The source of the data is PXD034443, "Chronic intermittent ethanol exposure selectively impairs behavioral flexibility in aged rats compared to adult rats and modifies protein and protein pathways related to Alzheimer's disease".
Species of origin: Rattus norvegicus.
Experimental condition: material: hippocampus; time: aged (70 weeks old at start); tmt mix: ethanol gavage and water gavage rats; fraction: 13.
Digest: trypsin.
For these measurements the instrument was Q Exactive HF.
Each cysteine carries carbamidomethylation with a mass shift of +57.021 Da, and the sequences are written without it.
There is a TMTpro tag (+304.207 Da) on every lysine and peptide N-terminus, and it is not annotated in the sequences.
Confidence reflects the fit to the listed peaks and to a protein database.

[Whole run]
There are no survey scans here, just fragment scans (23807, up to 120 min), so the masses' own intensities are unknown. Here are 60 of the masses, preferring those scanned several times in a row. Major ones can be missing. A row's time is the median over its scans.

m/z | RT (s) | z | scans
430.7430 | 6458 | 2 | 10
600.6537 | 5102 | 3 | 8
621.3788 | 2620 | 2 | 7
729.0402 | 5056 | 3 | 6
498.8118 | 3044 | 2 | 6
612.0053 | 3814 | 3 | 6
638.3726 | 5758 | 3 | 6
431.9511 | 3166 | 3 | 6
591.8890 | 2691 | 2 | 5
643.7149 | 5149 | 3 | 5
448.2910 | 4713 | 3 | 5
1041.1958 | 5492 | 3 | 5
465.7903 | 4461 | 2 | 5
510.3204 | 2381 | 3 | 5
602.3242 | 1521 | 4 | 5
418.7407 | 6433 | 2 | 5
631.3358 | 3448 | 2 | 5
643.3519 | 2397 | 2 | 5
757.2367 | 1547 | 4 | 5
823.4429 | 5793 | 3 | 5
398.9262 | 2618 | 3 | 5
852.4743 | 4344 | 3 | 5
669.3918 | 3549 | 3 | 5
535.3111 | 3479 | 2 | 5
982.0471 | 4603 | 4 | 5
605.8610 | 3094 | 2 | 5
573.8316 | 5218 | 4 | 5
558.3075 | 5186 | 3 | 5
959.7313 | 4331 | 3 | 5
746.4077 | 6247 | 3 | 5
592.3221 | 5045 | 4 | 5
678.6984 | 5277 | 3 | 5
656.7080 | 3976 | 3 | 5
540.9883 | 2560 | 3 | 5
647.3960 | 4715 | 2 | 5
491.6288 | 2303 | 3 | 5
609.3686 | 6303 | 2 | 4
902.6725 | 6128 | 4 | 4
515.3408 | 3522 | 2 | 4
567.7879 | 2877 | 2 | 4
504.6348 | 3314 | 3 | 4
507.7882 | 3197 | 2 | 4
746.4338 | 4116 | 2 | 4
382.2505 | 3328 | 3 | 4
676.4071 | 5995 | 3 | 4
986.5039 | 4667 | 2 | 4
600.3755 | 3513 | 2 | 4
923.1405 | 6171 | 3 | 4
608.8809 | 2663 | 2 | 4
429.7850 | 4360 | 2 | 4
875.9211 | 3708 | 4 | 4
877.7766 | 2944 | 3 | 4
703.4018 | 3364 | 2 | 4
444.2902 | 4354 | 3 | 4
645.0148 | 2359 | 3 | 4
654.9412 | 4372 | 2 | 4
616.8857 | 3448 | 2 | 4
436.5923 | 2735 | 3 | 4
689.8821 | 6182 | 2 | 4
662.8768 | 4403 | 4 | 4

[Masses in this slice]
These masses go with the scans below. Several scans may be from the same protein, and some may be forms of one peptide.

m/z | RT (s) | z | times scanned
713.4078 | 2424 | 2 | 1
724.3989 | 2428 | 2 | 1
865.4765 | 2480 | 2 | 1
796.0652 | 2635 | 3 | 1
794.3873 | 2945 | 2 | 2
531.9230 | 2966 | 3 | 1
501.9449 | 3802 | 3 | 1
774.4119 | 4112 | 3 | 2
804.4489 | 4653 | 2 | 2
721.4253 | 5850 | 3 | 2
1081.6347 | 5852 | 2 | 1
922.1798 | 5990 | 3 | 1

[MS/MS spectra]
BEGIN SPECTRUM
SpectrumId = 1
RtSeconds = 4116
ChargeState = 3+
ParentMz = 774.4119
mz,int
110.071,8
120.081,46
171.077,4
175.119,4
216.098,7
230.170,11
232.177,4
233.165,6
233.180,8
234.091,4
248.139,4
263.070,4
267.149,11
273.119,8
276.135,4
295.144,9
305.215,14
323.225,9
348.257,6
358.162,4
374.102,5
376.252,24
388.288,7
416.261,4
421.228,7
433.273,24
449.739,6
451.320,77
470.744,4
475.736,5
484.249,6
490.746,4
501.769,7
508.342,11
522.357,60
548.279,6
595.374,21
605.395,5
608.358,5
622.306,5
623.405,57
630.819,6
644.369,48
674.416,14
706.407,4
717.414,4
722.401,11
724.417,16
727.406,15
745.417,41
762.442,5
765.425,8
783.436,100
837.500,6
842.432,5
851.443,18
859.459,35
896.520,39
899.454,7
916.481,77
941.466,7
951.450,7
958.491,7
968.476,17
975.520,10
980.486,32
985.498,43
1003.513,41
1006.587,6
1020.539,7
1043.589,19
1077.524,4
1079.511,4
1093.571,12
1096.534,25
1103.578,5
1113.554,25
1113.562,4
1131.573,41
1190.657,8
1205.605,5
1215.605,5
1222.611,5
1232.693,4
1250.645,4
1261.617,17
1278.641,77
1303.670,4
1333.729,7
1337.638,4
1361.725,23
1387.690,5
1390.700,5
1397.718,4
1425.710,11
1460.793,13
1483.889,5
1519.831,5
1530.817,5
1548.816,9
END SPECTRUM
Peak assignments: 451.32 y1 +K, 522.36 y2 +A, 623.41 y3 +T, 783.44 y4 +C, 896.52 y5 +I, 1043.59 y6 +F, 1190.66 y7 +F, 376.25 b1 +A, 433.27 b2 +G, 644.37 b4 +PN, 745.42 b5 +T, 859.46 b6 +N, 916.48 b7 +G, 1003.51 b8 +S, 1131.57 b9 +Q, 1278.64 b10 +F, 1425.71 b11 +F, 605.40 y3-H2O, 765.43 y4-H2O, 727.41 b5-H2O, 842.43 b6-NH3, 899.45 b7-NH3, 985.50 b8-H2O, 1113.56 b9-H2O, 1261.62 b10-NH3, 348.26 a1, 975.52 a8, 1103.58 a9, 1250.65 a10, 1397.72 a11, 216.10 int NT, 248.14 int QF-CO, 267.15 int FF-CO, 273.12 int TNG, 276.14 int QF, 295.14 int FF, 120.08 immonium F, 305.22 tag ion
Sequence: AGPNTNGSQFFICTAK
Reliability: very strong, 99%
Source protein: Peptidyl-prolyl cis-trans isomerase A (Ppia, P10111)

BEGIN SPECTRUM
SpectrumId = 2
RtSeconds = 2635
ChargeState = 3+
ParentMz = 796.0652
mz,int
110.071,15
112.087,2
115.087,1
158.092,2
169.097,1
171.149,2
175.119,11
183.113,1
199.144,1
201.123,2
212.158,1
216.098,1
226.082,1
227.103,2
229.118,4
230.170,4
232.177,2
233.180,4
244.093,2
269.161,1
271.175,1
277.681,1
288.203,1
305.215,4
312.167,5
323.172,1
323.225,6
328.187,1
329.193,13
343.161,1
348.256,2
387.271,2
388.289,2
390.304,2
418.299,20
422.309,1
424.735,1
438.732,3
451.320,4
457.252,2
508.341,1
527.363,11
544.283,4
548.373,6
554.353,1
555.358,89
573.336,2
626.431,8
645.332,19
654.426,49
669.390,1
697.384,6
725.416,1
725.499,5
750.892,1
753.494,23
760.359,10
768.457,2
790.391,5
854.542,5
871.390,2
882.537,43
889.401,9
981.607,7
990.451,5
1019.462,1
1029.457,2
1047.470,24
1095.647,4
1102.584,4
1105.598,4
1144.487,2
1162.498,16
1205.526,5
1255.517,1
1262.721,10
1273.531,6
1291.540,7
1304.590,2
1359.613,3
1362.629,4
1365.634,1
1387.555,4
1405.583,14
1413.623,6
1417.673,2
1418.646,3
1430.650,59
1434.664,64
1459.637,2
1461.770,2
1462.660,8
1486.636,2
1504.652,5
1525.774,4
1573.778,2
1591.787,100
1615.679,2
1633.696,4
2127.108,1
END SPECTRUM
Peak assignments: 175.12 y1 +R, 329.19 y3 +PG, 457.25 y4 +Q, 544.28 y5 +S, 645.33 y6 +T, 323.17 y6++, 760.36 y7 +D, 889.40 y8 +E, 990.45 y9 +T, 1047.47 y10 +G, 1162.50 y11 +D, 1291.54 y12 +E, 1405.58 y13 +N, 1504.65 y14 +V, 1633.70 y15 +E, 418.30 b1 +L, 555.36 b2 +H, 654.43 b3 +V, 753.49 b4 +V, 882.54 b5 +E, 981.61 b6 +V, 1095.65 b7 +N, 158.09 y1-NH3, 312.17 y3-NH3, 871.39 y8-H2O, 1029.46 y10-H2O, 1144.49 y11-H2O, 1273.53 y12-H2O, 1486.64 y14-H2O, 1615.68 y15-H2O, 390.30 a1, 527.36 a2, 626.43 a3, 725.50 a4, 854.54 a5, 790.39 precursor-NH3+++, 171.15 int VV-CO, 199.14 int VV, 201.12 int VE-CO, 216.10 int SQ, 226.08 int NE-H2O, 229.12 int VE, 244.09 int NE, 328.19 int VVE, 343.16 int EVN, 110.07 immonium H, 112.09 immonium R-NH3, 305.22 tag ion
Sequence: LHVVEVNEDGTEDTSQPGR
Reliability: very strong, 99%
Source protein: T-box brain transcription factor 1 (Tbr1, D4A6N8)

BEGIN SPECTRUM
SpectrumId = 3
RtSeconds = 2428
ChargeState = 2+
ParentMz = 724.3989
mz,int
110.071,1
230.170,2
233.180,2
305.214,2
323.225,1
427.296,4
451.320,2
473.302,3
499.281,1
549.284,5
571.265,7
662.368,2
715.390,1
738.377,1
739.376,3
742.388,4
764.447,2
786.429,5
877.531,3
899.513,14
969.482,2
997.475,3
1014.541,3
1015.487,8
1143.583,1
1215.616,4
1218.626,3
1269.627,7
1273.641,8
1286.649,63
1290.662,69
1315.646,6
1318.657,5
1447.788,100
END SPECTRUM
Peak assignments: 451.32 y1 +K, 764.45 y4 +PSE, 877.53 y5 +I, 1014.54 y6 +D[Cation:Na], 571.27 b2 +ED[Cation:Na], 997.48 b6, 969.48 a6, 715.39 precursor-H2O++, 1447.79 precursor, 305.21 tag ion
Sequence: EDIPSEK with a sodium ion in place of a proton (+21.982 Da); the site is not settled
Reliability: weak, 40%
Source protein: Astrocytic phosphoprotein PEA-15 (Pea15, Q5U318), if the peptide is right

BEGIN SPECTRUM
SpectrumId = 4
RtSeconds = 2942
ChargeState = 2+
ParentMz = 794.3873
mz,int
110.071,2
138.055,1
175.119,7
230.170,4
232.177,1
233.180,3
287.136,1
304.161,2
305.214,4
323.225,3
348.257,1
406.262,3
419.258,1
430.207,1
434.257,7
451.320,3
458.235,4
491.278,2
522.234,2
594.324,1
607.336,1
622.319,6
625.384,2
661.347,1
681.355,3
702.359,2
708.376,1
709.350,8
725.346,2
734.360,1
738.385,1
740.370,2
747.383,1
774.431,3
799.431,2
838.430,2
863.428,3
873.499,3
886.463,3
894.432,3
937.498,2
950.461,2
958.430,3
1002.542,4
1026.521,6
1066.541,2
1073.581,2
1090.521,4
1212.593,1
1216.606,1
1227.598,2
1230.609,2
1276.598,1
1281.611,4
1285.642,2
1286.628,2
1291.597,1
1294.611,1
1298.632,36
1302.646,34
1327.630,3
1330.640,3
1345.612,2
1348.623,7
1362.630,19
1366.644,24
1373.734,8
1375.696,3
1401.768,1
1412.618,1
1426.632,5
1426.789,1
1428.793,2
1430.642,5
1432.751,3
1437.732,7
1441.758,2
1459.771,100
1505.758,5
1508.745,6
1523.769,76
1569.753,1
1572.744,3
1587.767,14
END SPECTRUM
Peak assignments: 175.12 y1 +R, 304.16 y2 +E, 522.23 y4 +AM[Oxidation], 863.43 y7 +IVE, 950.46 y8 +S, 434.26 b1 +E, 491.28 b2 +G, 725.35 b4 +M[Oxidation]S, 838.43 b5 +I, 937.50 b6 +V, 1066.54 b7 +E, 287.14 y2-NH3, 458.24 y4-CH4SO, 799.43 y7-CH4SO, 886.46 y8-CH4SO, 1090.52 y10-CH4SO, 661.35 b4-CH4SO, 774.43 b5-CH4SO, 873.50 b6-CH4SO, 1002.54 b7-CH4SO, 1073.58 b8-CH4SO, 406.26 a1, 1587.77 precursor, 305.21 tag ion
Sequence: EGM[Oxidation]SIVEAM[Oxidation]ER
Reliability: strong, 90%
Source protein: Peptidyl-prolyl cis-trans isomerase A (Ppia, P10111)

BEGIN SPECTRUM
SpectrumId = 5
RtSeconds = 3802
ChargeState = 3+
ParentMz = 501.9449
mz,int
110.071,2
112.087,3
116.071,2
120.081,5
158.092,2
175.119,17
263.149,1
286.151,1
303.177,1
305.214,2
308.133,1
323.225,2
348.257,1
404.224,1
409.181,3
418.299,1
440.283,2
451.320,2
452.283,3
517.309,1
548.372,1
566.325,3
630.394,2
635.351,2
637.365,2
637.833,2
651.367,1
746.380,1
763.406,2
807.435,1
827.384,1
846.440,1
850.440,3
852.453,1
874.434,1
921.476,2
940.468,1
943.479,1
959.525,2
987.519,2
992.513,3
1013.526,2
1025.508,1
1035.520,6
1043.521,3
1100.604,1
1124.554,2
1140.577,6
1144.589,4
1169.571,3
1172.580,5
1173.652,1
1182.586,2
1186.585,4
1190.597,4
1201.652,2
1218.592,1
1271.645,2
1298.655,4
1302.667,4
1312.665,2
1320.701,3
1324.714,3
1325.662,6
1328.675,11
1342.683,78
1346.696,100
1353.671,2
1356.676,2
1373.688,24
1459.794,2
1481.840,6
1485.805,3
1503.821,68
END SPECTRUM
Peak assignments: -
Sequence: not identified

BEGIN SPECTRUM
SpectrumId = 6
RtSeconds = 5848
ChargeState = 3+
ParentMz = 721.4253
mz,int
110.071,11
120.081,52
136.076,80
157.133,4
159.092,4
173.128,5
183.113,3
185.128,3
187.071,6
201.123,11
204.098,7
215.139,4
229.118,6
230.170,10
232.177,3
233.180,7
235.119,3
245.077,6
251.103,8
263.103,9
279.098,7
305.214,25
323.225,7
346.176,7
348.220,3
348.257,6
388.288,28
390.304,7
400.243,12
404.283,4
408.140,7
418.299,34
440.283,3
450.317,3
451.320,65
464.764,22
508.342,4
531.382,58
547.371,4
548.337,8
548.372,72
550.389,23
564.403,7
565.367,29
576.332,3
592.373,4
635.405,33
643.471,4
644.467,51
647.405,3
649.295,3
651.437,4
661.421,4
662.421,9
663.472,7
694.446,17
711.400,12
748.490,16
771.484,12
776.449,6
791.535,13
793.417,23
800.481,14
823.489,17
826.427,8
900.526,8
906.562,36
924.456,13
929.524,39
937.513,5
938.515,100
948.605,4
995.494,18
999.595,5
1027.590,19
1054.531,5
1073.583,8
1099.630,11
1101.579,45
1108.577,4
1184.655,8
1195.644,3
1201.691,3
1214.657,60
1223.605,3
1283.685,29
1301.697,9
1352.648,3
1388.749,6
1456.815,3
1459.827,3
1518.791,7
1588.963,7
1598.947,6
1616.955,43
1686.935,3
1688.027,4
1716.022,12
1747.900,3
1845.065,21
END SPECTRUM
Peak assignments: 451.32 y1 +K, 548.37 y2 +P, 635.41 y3 +S, 748.49 y4 +L, 948.61 y6 +SI, 418.30 b1 +I, 531.38 b2 +I, 694.45 b3 +Y, 823.49 b4 +E, 938.52 b5 +D, 1101.58 b6 +Y, 1214.66 b7 +I, 1301.70 b8 +S, 1283.69 b8-H2O, 390.30 a1, 1073.58 a6, 173.13 int IS-CO, 183.11 int IS-H2O, 201.12 int IS, 245.08 int ED, 251.10 int DY-CO, 279.10 int DY, 408.14 int YED, 136.08 immonium Y, 305.21 tag ion
Sequence: IIYEDYISILSPK
Reliability: very strong, 99%
Source protein: Regulator of G-protein signaling 20 (Rgs20, A0A8I6GBE3)

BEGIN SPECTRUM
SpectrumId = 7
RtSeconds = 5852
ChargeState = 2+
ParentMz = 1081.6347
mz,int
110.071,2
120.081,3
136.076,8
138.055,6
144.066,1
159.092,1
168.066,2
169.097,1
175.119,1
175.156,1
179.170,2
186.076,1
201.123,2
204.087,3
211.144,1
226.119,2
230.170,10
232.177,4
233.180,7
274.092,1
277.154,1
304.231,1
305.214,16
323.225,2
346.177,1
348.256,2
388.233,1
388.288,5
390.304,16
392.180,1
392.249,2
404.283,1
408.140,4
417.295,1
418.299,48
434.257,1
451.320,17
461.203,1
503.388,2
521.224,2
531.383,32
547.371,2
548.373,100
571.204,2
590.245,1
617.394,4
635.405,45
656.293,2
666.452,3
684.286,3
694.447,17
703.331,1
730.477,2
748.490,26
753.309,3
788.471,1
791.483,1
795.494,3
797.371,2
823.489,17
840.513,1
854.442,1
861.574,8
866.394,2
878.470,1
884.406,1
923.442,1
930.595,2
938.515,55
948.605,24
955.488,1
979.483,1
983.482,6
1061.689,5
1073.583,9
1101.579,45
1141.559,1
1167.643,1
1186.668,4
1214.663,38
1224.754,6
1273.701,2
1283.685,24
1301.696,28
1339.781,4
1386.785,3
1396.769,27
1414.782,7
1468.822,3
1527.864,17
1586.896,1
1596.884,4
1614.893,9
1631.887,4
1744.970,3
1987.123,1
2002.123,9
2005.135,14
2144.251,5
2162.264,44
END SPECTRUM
The same neutral mass as scan 6, in a different charge state and at about the same time. The peaks in common include that scan's b6, b7, b8, y1, y2, y3, y4 and y6.
Peak assignments: 451.32 y1 +K, 548.37 y2 +P, 635.41 y3 +S, 748.49 y4 +L, 861.57 y5 +I, 948.61 y6 +S, 1061.69 y7 +I, 1224.75 y8 +Y, 1339.78 y9 +D, 1468.82 y10 +E, 1631.89 y11 +Y, 1744.97 y12 +I, 418.30 b1 +I, 531.38 b2 +I, 694.45 b3 +Y, 823.49 b4 +E, 938.52 b5 +D, 1101.58 b6 +Y, 1214.66 b7 +I, 1301.70 b8 +S, 1414.78 b9 +I, 1527.86 b10 +L, 1614.89 b11 +S, 617.39 y3-H2O, 730.48 y4-H2O, 930.60 y6-H2O, 1283.69 b8-H2O, 1396.77 b9-H2O, 1596.88 b11-H2O, 390.30 a1, 503.39 a2, 666.45 a3, 795.49 a4, 1073.58 a6, 1186.67 a7, 1273.70 a8, 1386.79 a9, 1586.90 a11, 2162.26 precursor, 201.12 int IS, 277.15 int IY, 392.18 int DYI, 408.14 int YED, 521.22 int IYED, 571.20 int YEDY, 136.08 immonium Y, 305.21 tag ion
Sequence: IIYEDYISILSPK
Reliability: very strong, 99%
Source protein: Regulator of G-protein signaling 20 (Rgs20, A0A8I6GBE3)

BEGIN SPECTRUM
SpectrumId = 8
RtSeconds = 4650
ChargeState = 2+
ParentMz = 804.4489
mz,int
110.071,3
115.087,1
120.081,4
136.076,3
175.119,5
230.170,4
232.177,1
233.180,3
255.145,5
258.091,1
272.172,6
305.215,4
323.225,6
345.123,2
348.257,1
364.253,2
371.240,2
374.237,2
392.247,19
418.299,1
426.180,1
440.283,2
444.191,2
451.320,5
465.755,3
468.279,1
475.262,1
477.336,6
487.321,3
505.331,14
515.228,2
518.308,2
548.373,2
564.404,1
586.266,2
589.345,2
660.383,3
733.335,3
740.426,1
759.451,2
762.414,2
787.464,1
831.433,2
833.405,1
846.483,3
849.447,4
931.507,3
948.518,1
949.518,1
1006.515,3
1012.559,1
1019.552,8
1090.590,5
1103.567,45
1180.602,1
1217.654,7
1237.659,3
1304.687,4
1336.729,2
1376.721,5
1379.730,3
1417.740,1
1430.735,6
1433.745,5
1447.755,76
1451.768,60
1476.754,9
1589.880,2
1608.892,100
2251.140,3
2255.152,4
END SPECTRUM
Peak assignments: 175.12 y1 +R, 272.17 y2 +P, 371.24 y3 +V, 518.31 y4 +F, 589.35 y5 +A, 660.38 y6 +A, 759.45 y7 +V, 846.48 y8 +S, 1006.52 y9 +C, 1103.57 y10 +P, 392.25 b1 +S, 505.33 b2 +I, 762.41 b4 +PC, 849.45 b5 +S, 948.52 b6 +V, 1019.55 b7 +A, 1090.59 b8 +A, 1237.66 b9 +F, 1336.73 b10 +V, 255.15 y2-NH3, 487.32 b2-H2O, 831.43 b5-H2O, 364.25 a1, 477.34 a2, 345.12 int PCS, 444.19 int PCSV, 515.23 int PCSVA, 586.27 int PCSVAA, 120.08 immonium F, 305.22 tag ion, 949.52 b6 M+1
Sequence: SIPCSVAAFVPR
Reliability: very strong, 99%
Source protein: 3-oxoacyl-[acyl-carrier-protein] synthase, mitochondrial (Oxsm, G3V6R7)

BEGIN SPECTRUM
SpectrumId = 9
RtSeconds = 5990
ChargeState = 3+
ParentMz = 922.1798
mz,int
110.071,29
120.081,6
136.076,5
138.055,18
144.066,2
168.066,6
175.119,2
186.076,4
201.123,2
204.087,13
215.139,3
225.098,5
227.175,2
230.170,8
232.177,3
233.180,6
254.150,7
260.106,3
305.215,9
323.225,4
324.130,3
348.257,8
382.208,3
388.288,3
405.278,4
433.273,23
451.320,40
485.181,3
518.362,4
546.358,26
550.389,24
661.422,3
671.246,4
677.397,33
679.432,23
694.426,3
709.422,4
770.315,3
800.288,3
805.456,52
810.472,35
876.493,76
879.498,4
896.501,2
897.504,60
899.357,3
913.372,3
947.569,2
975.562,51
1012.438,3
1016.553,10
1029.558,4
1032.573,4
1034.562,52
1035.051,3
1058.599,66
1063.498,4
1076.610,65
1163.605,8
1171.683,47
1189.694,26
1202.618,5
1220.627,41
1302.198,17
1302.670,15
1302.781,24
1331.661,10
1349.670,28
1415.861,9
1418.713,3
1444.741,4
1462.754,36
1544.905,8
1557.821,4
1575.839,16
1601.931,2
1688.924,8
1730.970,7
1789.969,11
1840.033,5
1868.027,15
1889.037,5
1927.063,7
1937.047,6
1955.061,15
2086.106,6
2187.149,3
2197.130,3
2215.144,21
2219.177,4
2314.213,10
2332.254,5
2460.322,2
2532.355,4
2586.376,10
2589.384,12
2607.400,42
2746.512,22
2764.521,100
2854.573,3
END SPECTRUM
Peak assignments: 451.32 y1 +K, 550.39 y2 +V, 679.43 y3 +E, 810.47 y4 +M, 897.50 y5 +S, 1034.56 y6 +H, 1163.61 y7 +E, 1220.63 y8 +G, 1349.67 y9 +E, 1462.75 y10 +L, 1575.84 y11 +I, 1688.92 y12 +L, 1789.97 y13 +T, 1889.04 y14 +V, 2219.18 y17 +MQA, 2332.25 y18 +I, 433.27 b1 +Q, 546.36 b2 +I, 677.40 b3 +M, 805.46 b4 +Q, 876.49 b5 +A, 975.56 b6 +V, 1076.61 b7 +T, 1189.69 b8 +L, 1302.78 b9 +I, 1415.86 b10 +L, 1544.91 b11 +E, 1601.93 b12 +G, 1730.97 b13 +E, 1868.03 b14 +H, 1955.06 b15 +S, 2086.11 b16 +M, 2215.14 b17 +E, 2314.21 b18 +V, 661.42 y3-H2O, 879.50 y5-H2O, 1016.55 y6-H2O, 1202.62 y8-H2O, 1331.66 y9-H2O, 1444.74 y10-H2O, 1557.82 y11-H2O, 1058.60 b7-H2O, 1171.68 b8-H2O, 1937.05 b15-H2O, 2197.13 b17-H2O, 405.28 a1, 518.36 a2, 947.57 a6, 1840.03 a14, 1927.06 a15, 2187.15 a17, 2764.52 precursor, 201.12 int VT, 215.14 int TL, 225.10 int HS, 227.18 int LI, 260.11 int MQ, 324.13 int GEH, 485.18 int EHSM, 110.07 immonium H, 305.22 tag ion
Sequence: QIMQAVTLILEGEHSMEVK
Reliability: very strong, 99%
Source protein: Armadillo repeat-containing protein 8 (Armc8, F1M943)

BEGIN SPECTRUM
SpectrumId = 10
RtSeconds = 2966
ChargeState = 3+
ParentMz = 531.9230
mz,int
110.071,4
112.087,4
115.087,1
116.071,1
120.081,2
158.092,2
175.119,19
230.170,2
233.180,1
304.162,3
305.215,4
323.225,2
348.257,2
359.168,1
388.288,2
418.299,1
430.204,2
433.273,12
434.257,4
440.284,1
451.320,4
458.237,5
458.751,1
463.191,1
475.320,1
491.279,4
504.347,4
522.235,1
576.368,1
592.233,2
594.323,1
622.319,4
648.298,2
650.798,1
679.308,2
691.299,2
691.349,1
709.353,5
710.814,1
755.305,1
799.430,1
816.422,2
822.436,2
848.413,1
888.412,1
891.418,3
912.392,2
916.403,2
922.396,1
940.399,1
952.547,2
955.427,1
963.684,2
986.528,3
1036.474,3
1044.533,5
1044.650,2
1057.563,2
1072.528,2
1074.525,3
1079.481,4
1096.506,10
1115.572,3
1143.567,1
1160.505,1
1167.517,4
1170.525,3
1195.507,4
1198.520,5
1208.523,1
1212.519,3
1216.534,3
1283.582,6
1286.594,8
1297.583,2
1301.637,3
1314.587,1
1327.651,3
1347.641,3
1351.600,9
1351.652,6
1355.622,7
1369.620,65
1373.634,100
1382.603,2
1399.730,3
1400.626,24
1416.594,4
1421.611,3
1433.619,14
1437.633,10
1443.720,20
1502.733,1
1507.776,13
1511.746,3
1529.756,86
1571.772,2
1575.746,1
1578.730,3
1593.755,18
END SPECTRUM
Peak assignments: 175.12 y1 +R, 304.16 y2 +E, 522.24 y4 +AM[Oxidation], 1160.51 y10, 434.26 b1 +E, 491.28 b2 +G, 622.32 b3 +M, 709.35 b4 +S, 822.44 b5 +I, 1072.53 b7 +VE[Cation:Na], 1143.57 b8 +A, 158.09 y1-NH3, 458.24 y4-CH4SO, 755.31 y6-NH3, 1096.51 y10-CH4SO, 594.32 a3, 1044.53 a7, 1115.57 a8, 1593.76 precursor, 112.09 immonium R-NH3, 305.22 tag ion
Sequence: EGMSIVEAM[Oxidation]ER and a sodium ion in place of a proton (+21.982 Da), position not fixed by the fragments
Reliability: weak, 40%
Source protein: Peptidyl-prolyl cis-trans isomerase A (Ppia, P10111), if the peptide is right

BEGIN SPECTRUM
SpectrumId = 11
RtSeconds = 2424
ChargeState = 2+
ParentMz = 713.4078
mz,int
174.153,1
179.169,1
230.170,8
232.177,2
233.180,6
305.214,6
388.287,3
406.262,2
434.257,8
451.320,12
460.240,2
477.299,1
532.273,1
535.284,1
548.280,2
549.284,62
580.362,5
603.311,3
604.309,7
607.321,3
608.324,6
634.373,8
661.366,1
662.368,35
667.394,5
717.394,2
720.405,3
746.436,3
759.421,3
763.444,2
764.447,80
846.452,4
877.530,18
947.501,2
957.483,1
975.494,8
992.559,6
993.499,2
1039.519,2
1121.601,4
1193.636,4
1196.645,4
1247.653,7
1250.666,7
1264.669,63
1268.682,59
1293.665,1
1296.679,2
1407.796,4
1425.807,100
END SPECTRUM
Peak assignments: 451.32 y1 +K, 580.36 y2 +E, 667.39 y3 +S, 764.45 y4 +P, 877.53 y5 +I, 992.56 y6 +D, 434.26 b1 +E, 549.28 b2 +D, 662.37 b3 +I, 759.42 b4 +P, 846.45 b5 +S, 975.49 b6 +E, 746.44 y4-H2O, 957.48 b6-H2O, 406.26 a1, 634.37 a3, 947.50 a6, 1425.81 precursor, 305.21 tag ion
Sequence: EDIPSEK
Reliability: very strong, 99%
Source protein: Astrocytic phosphoprotein PEA-15 (Pea15, Q5U318)

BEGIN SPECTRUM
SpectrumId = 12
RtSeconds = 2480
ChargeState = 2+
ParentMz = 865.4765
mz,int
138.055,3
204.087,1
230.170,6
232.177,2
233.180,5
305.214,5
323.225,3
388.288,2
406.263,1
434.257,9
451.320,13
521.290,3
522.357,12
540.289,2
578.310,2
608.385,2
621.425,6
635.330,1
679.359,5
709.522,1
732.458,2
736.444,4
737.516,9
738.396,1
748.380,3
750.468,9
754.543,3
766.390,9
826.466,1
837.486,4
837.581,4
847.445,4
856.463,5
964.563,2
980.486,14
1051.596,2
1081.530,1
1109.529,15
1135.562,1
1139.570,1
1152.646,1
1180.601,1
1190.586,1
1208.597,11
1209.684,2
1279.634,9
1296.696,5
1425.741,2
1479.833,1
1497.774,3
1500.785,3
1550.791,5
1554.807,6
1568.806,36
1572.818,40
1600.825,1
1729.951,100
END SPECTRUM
Peak assignments: 451.32 y1 +K, 522.36 y2 +A, 621.43 y3 +V, 750.47 y4 +E, 964.56 y6 +VD, 1051.60 y7 +S, 1152.65 y8 +T, 1296.70 y10 +SG, 434.26 b1 +E, 521.29 b2 +S, 578.31 b3 +G, 679.36 b4 +T, 766.39 b5 +S, 980.49 b7 +VD, 1109.53 b8 +E, 1208.60 b9 +V, 1279.63 b10 +A, 732.46 y4-H2O, 748.38 b5-H2O, 847.45 b6-H2O, 1190.59 b9-H2O, 406.26 a1, 738.40 a5, 1081.53 a8, 1180.60 a9, 1729.95 precursor, 305.21 tag ion
Sequence: ESGTSVDEVAK
Reliability: very strong, 99%
Source protein: Methionine aminopeptidase 2 (Metap2, P38062)

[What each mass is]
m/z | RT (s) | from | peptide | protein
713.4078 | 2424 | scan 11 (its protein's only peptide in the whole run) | EDIPSEK | Pea15 (rests on one peptide)
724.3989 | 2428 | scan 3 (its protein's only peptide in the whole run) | EDIPSEK with a sodium ion in place of a proton (+21.982 Da) (unlocalised) (only a guess) | Pea15, if the peptide is right (rests on one peptide)
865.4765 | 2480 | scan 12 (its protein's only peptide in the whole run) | ESGTSVDEVAK | Metap2 (rests on one peptide)
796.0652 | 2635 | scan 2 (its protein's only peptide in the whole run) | LHVVEVNEDGTEDTSQPGR | Tbr1 (rests on one peptide)
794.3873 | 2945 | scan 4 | EGM[Oxidation]SIVEAM[Oxidation]ER | Ppia
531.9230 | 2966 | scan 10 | EGMSIVEAM[Oxidation]ER + a sodium ion in place of a proton (+21.982 Da) (site open) (only a guess) | Ppia, if the peptide is right
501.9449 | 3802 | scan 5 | not assigned | -
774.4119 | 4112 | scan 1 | AGPNTNGSQFFICTAK | Ppia
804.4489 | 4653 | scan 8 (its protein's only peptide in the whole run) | SIPCSVAAFVPR | Oxsm (rests on one peptide)
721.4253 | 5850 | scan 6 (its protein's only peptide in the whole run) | IIYEDYISILSPK | Rgs20 (rests on one peptide)
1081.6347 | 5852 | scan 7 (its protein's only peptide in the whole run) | IIYEDYISILSPK | Rgs20 (rests on one peptide)
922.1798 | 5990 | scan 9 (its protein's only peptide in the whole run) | QIMQAVTLILEGEHSMEVK | Armc8 (rests on one peptide)

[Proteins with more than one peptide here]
- Scans 1 and 4: 2 peptides of Peptidyl-prolyl cis-trans isomerase A (Ppia, P10111). These scans cover residues 103-118 and 134-144 of its 164 residues. Scan 10 may belong here too.